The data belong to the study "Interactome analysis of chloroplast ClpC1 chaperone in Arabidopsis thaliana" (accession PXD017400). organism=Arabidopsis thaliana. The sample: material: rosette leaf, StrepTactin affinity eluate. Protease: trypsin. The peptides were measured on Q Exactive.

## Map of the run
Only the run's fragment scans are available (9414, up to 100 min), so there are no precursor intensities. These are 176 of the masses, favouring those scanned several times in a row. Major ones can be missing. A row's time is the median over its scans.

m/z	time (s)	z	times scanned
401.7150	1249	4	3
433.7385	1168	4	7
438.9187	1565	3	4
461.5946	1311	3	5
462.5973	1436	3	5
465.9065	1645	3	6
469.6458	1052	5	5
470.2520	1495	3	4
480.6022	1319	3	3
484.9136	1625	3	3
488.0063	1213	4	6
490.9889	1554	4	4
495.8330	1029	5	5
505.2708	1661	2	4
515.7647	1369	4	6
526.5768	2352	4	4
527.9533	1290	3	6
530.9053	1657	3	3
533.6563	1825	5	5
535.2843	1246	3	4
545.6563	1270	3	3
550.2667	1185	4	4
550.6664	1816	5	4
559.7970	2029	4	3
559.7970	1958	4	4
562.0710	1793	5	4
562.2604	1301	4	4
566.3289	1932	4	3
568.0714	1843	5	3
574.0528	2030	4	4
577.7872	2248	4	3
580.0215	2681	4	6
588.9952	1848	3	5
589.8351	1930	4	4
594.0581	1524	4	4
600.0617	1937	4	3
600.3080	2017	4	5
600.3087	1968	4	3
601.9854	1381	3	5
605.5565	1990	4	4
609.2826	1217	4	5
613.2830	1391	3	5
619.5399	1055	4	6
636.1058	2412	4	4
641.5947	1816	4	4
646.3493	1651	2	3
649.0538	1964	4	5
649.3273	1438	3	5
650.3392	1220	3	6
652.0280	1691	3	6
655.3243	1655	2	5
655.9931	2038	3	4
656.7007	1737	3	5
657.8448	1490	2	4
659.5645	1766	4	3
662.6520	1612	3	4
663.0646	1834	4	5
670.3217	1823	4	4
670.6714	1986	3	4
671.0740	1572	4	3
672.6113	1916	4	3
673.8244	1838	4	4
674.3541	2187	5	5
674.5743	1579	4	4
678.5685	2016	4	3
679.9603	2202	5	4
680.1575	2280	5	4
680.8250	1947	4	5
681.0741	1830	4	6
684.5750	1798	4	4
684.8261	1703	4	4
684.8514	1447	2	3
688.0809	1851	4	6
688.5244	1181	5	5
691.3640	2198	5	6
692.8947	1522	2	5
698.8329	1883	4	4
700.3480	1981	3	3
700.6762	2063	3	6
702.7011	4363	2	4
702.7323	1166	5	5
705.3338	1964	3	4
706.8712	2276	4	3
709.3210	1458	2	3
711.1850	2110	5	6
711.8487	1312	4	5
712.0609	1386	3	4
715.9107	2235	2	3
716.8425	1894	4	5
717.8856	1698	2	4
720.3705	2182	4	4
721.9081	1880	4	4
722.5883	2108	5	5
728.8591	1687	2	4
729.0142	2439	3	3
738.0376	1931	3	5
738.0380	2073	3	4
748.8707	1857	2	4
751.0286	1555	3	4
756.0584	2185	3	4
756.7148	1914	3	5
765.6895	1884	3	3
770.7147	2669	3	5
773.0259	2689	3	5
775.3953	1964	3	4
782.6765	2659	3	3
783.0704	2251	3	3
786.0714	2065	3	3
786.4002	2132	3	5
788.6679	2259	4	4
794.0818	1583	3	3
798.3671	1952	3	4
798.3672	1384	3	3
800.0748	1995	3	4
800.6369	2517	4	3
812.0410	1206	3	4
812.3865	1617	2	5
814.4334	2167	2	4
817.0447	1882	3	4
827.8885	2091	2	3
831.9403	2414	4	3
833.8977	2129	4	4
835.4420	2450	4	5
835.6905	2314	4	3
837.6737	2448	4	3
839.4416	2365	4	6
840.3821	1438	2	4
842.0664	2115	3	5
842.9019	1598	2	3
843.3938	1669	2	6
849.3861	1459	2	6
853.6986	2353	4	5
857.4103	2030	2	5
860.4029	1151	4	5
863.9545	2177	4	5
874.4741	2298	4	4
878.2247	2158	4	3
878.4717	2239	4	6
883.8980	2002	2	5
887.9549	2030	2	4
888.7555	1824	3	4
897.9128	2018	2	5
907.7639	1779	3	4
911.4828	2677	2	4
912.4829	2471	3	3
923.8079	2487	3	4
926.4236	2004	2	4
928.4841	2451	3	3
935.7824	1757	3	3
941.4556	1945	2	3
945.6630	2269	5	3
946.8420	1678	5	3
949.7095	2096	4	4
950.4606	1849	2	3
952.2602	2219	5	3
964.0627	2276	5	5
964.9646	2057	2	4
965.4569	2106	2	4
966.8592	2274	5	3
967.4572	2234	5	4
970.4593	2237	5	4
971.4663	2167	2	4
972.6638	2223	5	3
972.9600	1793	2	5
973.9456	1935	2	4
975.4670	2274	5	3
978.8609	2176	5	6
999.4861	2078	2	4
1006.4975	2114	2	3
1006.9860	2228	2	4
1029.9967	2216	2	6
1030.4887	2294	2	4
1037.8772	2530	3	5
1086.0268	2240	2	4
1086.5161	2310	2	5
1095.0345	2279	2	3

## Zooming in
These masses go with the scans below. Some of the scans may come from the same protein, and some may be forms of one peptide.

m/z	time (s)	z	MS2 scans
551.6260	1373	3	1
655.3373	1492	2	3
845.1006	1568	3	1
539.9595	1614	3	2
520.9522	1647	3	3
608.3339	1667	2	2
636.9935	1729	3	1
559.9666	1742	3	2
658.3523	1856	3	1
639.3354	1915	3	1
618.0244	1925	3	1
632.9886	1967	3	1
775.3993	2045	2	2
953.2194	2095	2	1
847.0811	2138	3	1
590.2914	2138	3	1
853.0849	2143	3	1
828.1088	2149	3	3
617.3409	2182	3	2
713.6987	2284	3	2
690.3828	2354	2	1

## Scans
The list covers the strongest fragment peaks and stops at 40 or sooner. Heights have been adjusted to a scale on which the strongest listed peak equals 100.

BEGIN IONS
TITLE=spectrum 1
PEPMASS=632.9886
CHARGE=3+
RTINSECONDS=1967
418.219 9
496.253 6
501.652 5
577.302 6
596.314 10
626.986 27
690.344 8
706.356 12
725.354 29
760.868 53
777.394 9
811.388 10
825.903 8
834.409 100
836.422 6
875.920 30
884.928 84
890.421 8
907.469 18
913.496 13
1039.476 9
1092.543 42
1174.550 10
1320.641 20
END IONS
Ions assigned: 834.409 y15(2+), 884.928 y16(2+), 760.868 y14(2+), 1092.543 y10, 875.920 b16(2+), 725.354 y13(2+), 626.986 prec-H2O(3+), 1320.641 y12, 907.469 y8, 596.314 y11(2+), 811.388 b15(2+), 825.903 y15-NH3(2+), 890.421 y8-NH3, 836.422 y7, 577.302 b5
Candidate peptides:
1. KTFAEEVNAAFRDAAEK | 99%
Protein: Glyceraldehyde-3-phosphate dehydrogenase GAPA2, chloroplastic (GAPA2, Q9LPW0)

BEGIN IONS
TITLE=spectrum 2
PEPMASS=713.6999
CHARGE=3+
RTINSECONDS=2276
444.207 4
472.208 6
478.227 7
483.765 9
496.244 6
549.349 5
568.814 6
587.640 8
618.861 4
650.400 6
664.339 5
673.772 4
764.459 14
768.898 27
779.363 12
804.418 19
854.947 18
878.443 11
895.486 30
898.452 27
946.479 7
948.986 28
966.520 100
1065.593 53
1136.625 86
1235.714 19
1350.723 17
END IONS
Ions assigned: 966.520 y8, 1136.625 y10, 1065.593 y9, 895.486 y7, 948.986 y18(2+), 898.452 y17(2+), 768.898 y14(2+), 804.418 y15(2+), 854.947 y16(2+), 1350.723 y12, 483.765 y8(2+), 650.400 y5, 568.814 y10(2+), 549.349 y4
Candidate peptides:
1. ELTSTAGEDVAVAMNTFVKR | 99%
Protein: At1g63610 (F24D7.19, Q9CAC8)

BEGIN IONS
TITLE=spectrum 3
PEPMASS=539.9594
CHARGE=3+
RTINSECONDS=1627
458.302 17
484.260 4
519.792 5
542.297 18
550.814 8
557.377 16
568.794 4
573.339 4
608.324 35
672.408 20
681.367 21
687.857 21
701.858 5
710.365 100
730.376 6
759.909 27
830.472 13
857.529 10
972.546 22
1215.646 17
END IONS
Ions assigned: 710.365 y12(2+), 608.324 y10(2+), 759.909 y13(2+), 972.546 y8, 672.408 y6, 542.297 y9-NH3(2+), 458.302 y4, 1215.646 y10, 557.377 y5, 857.529 y7, 550.814 y9(2+), 701.858 y12-NH3(2+)
Candidate peptides:
1. VVGFDQDK(+57.02)DVAVLR | 70%
Protein: Protease Do-like 1, chloroplastic (DEGP1, O22609), if the peptide is right

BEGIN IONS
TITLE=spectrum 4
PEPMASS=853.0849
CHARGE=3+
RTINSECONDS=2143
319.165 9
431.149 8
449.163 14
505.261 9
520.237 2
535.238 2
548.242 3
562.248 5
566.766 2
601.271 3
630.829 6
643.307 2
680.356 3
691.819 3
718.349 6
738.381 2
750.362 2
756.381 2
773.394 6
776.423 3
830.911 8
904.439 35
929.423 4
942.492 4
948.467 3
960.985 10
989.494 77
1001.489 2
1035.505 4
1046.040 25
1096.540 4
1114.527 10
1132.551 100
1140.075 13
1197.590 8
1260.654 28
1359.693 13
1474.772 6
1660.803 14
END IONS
Ions assigned: 1132.551 y12, 989.494 y20(2+), 904.439 y18(2+), 1260.654 y13, 1046.040 y21(2+), 449.163 b4-H2O, 1660.803 y17, 1359.693 y14, 1140.075 y23(2+), 1114.527 y12-H2O, 960.985 y19(2+), 505.261 y5, 319.165 y3, 1197.590 y24(2+), 830.911 y17(2+), 773.394 y16(2+), 630.829 y13(2+), 562.248 b5-H2O, 1096.540 y22(2+), 1035.505 y11, 776.423 y8, 948.467 y10, 680.356 y14(2+), 566.766 y12(2+), 750.362 b7
Candidate peptides:
1. YDSTLGIFDADVKPSGDSALSVDGK | 99%
Protein: Glyceraldehyde-3-phosphate dehydrogenase GAPA2, chloroplastic (GAPA2, Q9LPW0)

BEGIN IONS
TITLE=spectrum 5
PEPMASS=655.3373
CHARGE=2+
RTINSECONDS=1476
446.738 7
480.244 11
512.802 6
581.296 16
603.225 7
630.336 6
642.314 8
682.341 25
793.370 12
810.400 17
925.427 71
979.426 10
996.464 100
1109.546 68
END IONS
Ions assigned: 996.464 y9, 925.427 y8, 1109.546 y10, 682.341 y6, 810.400 y7, 581.296 y5, 793.370 y7-NH3, 480.244 y4
Candidate peptides:
1. VTLADQTTFDAK | 99%
Protein: Protease Do-like 1, chloroplastic (DEGP1, O22609)

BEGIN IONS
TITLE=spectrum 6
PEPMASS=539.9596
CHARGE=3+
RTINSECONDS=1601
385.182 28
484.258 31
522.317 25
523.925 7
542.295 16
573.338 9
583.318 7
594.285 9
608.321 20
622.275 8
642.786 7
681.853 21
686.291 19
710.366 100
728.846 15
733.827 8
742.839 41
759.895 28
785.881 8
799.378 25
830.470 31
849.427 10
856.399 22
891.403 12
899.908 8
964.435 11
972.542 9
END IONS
Ions assigned: 710.366 y12(2+), 759.895 y13(2+), 681.853 y11(2+), 608.321 y10(2+), 542.295 y9-NH3(2+), 972.542 y8
Candidate peptides:
1. VVGFDQDK(+57.02)DVAVLR | 20%
2. VVGFDQD(+57.02)KDVAVLR | 5%
3. VVGFDQDKD(+57.02)VAVLR | 5%
Protein: Protease Do-like 1, chloroplastic (DEGP1, O22609), if the peptide is right

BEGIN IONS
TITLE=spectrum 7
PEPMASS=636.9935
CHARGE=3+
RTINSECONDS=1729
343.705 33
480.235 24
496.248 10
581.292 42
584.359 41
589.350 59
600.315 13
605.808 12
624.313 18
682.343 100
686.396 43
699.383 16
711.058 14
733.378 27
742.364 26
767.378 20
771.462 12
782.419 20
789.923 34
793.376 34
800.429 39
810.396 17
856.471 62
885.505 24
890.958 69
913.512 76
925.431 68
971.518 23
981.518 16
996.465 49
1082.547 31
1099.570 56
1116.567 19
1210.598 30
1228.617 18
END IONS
Against scan 5, this peptide measures about 599.30 Da heavier. Shared peaks include scan 5's y5, y6, y7, y8 and y9.
Ions assigned: 682.343 y6, 913.512 b9, 890.958 y16(2+), 925.431 y8, 1099.570 b11, 996.465 y9, 581.292 y5, 800.429 b8, 789.923 y14(2+), 793.376 y7-NH3, 1082.547 b11-NH3, 1210.598 y11, 733.378 y13(2+), 782.419 b8-H2O, 810.396 y7, 699.383 b7, 600.315 b6, 605.808 y11(2+)
Candidate peptides:
1. GASDLRVTLADQTTFDAK | 99%
Protein: Protease Do-like 1, chloroplastic (DEGP1, O22609)

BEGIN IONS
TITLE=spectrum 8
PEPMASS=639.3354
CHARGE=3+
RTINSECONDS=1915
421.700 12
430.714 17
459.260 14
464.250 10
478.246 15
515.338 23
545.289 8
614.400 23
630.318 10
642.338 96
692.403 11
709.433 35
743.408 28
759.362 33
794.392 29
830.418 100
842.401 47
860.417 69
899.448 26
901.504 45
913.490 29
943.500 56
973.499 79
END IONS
Ions assigned: 830.418 y7, 642.338 y5, 973.499 b9, 860.417 b8, 943.500 y8, 842.401 b8-H2O, 759.362 b7, 430.714 b8(2+), 478.246 b9-H2O(2+), 421.700 b8-H2O(2+), 630.318 b6, 545.289 y4
Candidate peptides:
1. IRDSSAETLLSTPWPSR | 90%
Protein: Protein ABCI7, chloroplastic (ABCI7, Q9LQK7)

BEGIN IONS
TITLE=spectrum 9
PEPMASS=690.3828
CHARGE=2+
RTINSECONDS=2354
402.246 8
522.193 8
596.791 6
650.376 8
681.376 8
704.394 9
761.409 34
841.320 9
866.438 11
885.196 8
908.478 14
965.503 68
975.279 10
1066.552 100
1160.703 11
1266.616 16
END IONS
Ions assigned: 1066.552 y10, 965.503 y9, 761.409 y7, 908.478 y8, 704.394 y6, 681.376 prec-H2O(2+)
Candidate peptides:
1. ISITGFGSLLSER | 90%
Protein: Uncharacterized protein (DL4070W, F4JKZ9)

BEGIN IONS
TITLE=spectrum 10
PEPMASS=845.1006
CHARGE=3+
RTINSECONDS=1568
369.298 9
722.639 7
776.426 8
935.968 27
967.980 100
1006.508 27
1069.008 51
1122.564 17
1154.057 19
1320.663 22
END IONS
Ions assigned: 967.980 y18(2+), 1069.008 y20(2+), 1006.508 y10, 1320.663 y13, 1154.057 y22(2+), 776.426 y8
Candidate peptides:
1. LLAVSDPNQM(+15.99)KTNVTETSAADLAK | 90%
Protein: At1g63610 (F24D7.19, Q9CAC8)

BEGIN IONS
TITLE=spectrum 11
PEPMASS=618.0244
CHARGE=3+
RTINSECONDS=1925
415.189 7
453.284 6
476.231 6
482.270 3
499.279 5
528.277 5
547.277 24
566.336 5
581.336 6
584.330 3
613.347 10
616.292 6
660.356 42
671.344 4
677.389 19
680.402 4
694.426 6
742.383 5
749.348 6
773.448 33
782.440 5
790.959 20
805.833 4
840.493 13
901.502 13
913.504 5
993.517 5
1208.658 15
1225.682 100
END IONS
Ions assigned: 1225.682 y11, 660.356 y6, 773.448 y7, 547.277 y5, 790.959 y14(2+), 677.389 y12(2+), 1208.658 y11-NH3, 901.502 y8, 840.493 y15(2+), 613.347 y11(2+), 453.284 int. NIKP, 476.231 y4, 499.279 b5, 782.440 y14-NH3(2+), 680.402 b13-NH3(2+), 482.270 b5-NH3
Candidate peptides:
1. ATVNIKPNLQIIADDVK | 99%
Protein: Protein ABCI7, chloroplastic (ABCI7, Q9LQK7)

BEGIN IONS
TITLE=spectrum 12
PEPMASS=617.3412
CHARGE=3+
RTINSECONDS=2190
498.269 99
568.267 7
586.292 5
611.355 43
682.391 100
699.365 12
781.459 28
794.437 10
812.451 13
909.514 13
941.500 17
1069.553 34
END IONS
Ions assigned: 682.391 y6, 498.269 y4, 611.355 y5, 1069.553 b9, 781.459 y7, 941.500 b8, 909.514 y8, 812.451 b7, 699.365 b6, 794.437 b7-H2O
Candidate peptides:
1. LELQQSLEQVALPEPR | 90%
Protein: At1g63610 (F24D7.19, Q9CAC8)

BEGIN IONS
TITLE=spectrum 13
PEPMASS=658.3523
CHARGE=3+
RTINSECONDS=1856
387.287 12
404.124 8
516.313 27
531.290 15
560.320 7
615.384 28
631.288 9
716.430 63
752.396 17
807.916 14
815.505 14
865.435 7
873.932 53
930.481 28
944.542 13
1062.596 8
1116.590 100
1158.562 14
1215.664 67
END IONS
Ions assigned: 1116.590 y10, 1215.664 y11, 716.430 y6, 873.932 y15(2+), 930.481 y16(2+), 615.384 y5, 516.313 y4, 752.396 y13(2+), 815.505 y7, 807.916 y14-NH3(2+), 944.542 y8, 404.124 int. DQC(+57.02), 865.435 y15-NH3(2+)
Candidate peptides:
1. ILDQC(+57.02)KVGDEVTVEVLR | 99%
Protein: Protease Do-like 1, chloroplastic (DEGP1, O22609)

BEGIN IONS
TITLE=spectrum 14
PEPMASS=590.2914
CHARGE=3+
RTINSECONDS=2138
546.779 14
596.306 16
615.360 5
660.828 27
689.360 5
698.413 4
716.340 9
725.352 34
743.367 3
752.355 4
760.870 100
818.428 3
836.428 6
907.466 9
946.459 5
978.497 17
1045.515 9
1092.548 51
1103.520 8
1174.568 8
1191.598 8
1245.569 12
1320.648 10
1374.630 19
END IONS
Against scan 1, the neutral mass is about 128.09 Da lighter. Recurring here: scan 1's y7, y8, y10, y11(2+), y12, y13(2+) and y14(2+).
Ions assigned: 760.870 y14(2+), 1092.548 y10, 725.352 y13(2+), 660.828 y12(2+), 978.497 y9, 596.306 y11(2+), 546.779 y10(2+), 1320.648 y12, 716.340 y13-H2O(2+), 907.466 y8, 1191.598 y11, 1174.568 y11-NH3, 836.428 y7, 689.360 y6, 752.355 y14-NH3(2+), 818.428 y7-H2O
Candidate peptides:
1. TFAEEVNAAFRDAAEK | 99%
Protein: Glyceraldehyde-3-phosphate dehydrogenase GAPA2, chloroplastic (GAPA2, Q9LPW0)

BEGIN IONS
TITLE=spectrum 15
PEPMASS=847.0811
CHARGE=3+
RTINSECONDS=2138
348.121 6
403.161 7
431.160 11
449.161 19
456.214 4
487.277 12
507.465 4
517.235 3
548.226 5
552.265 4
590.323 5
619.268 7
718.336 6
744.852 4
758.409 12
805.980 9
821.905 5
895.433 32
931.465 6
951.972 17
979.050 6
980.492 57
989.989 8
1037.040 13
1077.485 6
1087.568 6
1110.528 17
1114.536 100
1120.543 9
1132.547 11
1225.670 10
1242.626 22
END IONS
Ions assigned: 1114.536 y12, 980.492 y20(2+), 895.433 y18(2+), 1242.626 y13, 449.161 b4-H2O, 951.972 y19(2+), 1037.040 y21(2+), 758.409 y8, 619.268 b6-H2O, 1087.568 y22(2+), 348.121 b3-H2O, 821.905 y17(2+)
Candidate peptides:
1. YDSTLGIFDADVKPSGDSALSVD(-18.01)GK | 20%
2. YDSTLGIFDADVKPSGDS(-18.01)ALSVDGK | 5%
3. YDSTLGIFDADVKPSGDSALS(-18.01)VDGK | 5%
Protein: Glyceraldehyde-3-phosphate dehydrogenase GAPA2, chloroplastic (GAPA2, Q9LPW0), if the peptide is right

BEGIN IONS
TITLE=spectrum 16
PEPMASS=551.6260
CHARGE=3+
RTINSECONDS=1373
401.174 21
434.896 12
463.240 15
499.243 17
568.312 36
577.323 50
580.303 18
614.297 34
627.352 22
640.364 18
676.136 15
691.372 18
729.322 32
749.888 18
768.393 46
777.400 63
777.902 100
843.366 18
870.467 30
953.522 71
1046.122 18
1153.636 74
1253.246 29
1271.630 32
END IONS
Ions assigned: 777.902 y14(2+) M+1, 1153.636 y10, 953.522 y8, 777.400 y14(2+), 577.323 y10(2+), 768.393 y14-H2O(2+), 568.312 y10-H2O(2+), 401.174 b4, 691.372 y12(2+)
Candidate peptides:
1. VGDEVTVEVLRGDHK | 90%
Protein: Protease Do-like 1, chloroplastic (DEGP1, O22609)

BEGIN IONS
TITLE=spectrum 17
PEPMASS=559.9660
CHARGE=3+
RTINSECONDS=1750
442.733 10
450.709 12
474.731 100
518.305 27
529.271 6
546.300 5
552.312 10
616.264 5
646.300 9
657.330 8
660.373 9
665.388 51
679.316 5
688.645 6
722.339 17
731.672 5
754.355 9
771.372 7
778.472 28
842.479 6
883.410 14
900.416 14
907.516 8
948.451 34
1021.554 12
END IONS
Ions assigned: 665.388 y5, 778.472 y6, 900.416 b8, 450.709 b8(2+), 1021.554 y8, 754.355 b7-NH3, 907.516 y7, 657.330 b6, 771.372 b7, 529.271 b5
Candidate peptides:
1. KSANQQNEILEYLK | 90%
Protein: At1g63610 (F24D7.19, Q9CAC8)

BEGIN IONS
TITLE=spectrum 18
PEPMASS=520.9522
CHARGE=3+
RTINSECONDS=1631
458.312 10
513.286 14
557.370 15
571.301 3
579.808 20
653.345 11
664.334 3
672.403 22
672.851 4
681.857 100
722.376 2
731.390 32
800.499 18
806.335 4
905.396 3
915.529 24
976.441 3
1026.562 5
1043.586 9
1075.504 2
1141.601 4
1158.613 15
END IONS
Ions assigned: 681.857 y12(2+), 731.390 y13(2+), 915.529 y8, 672.403 y6, 579.808 y10(2+), 800.499 y7, 1158.613 y10, 557.370 y5, 513.286 y9-H2O(2+), 653.345 y11(2+), 458.312 y4, 1043.586 y9, 1026.562 y9-NH3, 672.851 y12-H2O(2+), 1141.601 y10-NH3, 571.301 y10-NH3(2+), 722.376 y13-H2O(2+)
Candidate peptides:
1. VVGFDQDKDVAVLR | 99%
Protein: Protease Do-like 1, chloroplastic (DEGP1, O22609)

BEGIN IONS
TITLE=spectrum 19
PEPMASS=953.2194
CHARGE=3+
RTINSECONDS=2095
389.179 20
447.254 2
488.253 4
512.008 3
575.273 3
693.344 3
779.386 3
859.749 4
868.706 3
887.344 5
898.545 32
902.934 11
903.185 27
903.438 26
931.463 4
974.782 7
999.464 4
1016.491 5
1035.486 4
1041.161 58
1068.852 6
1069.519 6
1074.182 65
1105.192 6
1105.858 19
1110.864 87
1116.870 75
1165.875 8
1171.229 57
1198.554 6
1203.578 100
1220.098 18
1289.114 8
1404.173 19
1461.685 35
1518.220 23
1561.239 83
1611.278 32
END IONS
Ions assigned: nothing assigned
Candidate peptides: unknown

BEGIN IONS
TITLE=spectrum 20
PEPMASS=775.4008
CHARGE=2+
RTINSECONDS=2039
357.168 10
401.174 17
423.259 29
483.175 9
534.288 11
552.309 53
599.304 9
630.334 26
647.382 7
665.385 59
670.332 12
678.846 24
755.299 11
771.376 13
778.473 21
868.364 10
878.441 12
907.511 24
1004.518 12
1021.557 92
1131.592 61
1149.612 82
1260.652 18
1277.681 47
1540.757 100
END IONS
Relative to scan 17, this peptide measures about 128.09 Da lighter. Shared peaks include scan 17's y5, y6, y7 and y8. Shifted by that mass: that scan's b5 to 401.174 (b4 here).
Ions assigned: 1021.557 y8, 1149.612 y9, 1131.592 y9-H2O, 665.385 y5, 552.309 y4, 1277.681 y10, 423.259 y3, 630.334 y10-H2O(2+), 907.511 y7, 778.473 y6, 1260.652 y10-NH3, 401.174 b4, 1004.518 y8-NH3, 534.288 y4-H2O, 755.299 b7-NH3, 868.364 b8-NH3, 647.382 y5-H2O
Candidate peptides:
1. SANQQNEILEYLK | 99%
Protein: At1g63610 (F24D7.19, Q9CAC8)

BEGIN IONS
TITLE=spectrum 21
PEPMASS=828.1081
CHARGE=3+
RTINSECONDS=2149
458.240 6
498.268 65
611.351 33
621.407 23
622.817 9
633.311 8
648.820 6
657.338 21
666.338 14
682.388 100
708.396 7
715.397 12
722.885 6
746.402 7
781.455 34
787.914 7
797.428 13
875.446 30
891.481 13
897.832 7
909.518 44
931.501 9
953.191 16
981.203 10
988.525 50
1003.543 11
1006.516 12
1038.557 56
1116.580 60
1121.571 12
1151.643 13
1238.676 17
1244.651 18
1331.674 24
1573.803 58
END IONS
Compared with scan 12, the neutral mass is about 632.30 Da heavier. Recurring here: scan 12's y4, y5, y6, y7 and y8. Shifted by that mass: that scan's b6 to 1331.674 (b11 here), b8 to 1573.803 (b13 here).
Ions assigned: 682.388 y6, 498.268 y4, 1116.580 b9, 1573.803 b13, 1038.557 y9, 988.525 b8, 909.518 y8, 781.455 y7, 611.351 y5, 875.446 b7, 1331.674 b11, 657.338 b11-H2O(2+), 1244.651 b10, 1238.676 y11, 666.338 b11(2+), 1151.643 y10, 1003.543 y17(2+), 622.817 b10(2+), 633.311 b5, 746.402 b6, 722.885 b12(2+)
Candidate peptides:
1. NAQYRLELQQSLEQVALPEPR | 99%
Protein: At1g63610 (F24D7.19, Q9CAC8)

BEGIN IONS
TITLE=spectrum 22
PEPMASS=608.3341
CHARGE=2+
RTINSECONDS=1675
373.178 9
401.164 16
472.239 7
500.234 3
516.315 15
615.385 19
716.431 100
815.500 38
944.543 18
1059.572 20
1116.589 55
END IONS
Relative to scan 16, this peptide measures about 437.20 Da lighter. Recurring here: scan 16's b4. Moved by the same mass: that scan's y8 to 516.315 (y4 here), y10 to 716.431 (y6 here).
Ions assigned: 716.431 y6, 1116.589 y10, 815.500 y7, 1059.572 y9, 615.385 y5, 944.543 y8, 401.164 b4, 516.315 y4, 472.239 a5, 500.234 b5
Candidate peptides:
1. VGDEVTVEVLR | 99%
Protein: Protease Do-like 1, chloroplastic (DEGP1, O22609)

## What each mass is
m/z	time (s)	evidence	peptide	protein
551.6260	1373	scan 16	VGDEVTVEVLRGDHK	DEGP1
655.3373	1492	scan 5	VTLADQTTFDAK	DEGP1
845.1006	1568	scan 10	LLAVSDPNQM(+15.99)KTNVTETSAADLAK	F24D7.19
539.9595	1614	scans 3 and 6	VVGFDQDK(+57.02)DVAVLR (uncertain)	DEGP1, if the peptide is right
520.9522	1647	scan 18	VVGFDQDKDVAVLR	DEGP1
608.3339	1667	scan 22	VGDEVTVEVLR	DEGP1
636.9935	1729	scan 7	GASDLRVTLADQTTFDAK	DEGP1
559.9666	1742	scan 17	KSANQQNEILEYLK	F24D7.19
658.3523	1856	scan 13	ILDQC(+57.02)KVGDEVTVEVLR	DEGP1
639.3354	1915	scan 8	IRDSSAETLLSTPWPSR	ABCI7
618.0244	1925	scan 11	ATVNIKPNLQIIADDVK	ABCI7
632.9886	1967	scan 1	KTFAEEVNAAFRDAAEK	GAPA2
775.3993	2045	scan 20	SANQQNEILEYLK	F24D7.19
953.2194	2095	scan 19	unknown	-
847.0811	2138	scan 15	YDSTLGIFDADVKPSGDSALSVD(-18.01)GK (only a guess)	GAPA2, if the peptide is right
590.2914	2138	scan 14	TFAEEVNAAFRDAAEK	GAPA2
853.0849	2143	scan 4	YDSTLGIFDADVKPSGDSALSVDGK	GAPA2
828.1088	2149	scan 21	NAQYRLELQQSLEQVALPEPR	F24D7.19
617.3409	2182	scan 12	LELQQSLEQVALPEPR	F24D7.19
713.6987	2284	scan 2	ELTSTAGEDVAVAMNTFVKR	F24D7.19
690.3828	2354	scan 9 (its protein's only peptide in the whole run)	ISITGFGSLLSER	Uncharacterized protein (F4JKZ9) (rests on one peptide)

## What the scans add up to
- Scans 1, 4 and 14: 3 peptides of Glyceraldehyde-3-phosphate dehydrogenase GAPA2, chloroplastic (GAPA2, Q9LPW0). These scans cover residues 111-135 and 315-331 of its 399 residues. Scan 15 may belong here too.
- Scans 2, 10, 12, 17, 20 and 21: 6 peptides of At1g63610 (F24D7.19, Q9CAC8). These scans cover residues 159-179, 235-248 and 257-300 of its 340 residues.
- Scans 5, 7, 13, 16, 18 and 22: 6 peptides of Protease Do-like 1, chloroplastic (DEGP1, O22609). These scans cover residues 177-208 and 405-425 of its 439 residues. Scans 3 and 6 may belong here too.
- Scans 8 and 11: 2 peptides of Protein ABCI7, chloroplastic (ABCI7, Q9LQK7). These scans cover residues 70-86 and 398-414 of its 475 residues.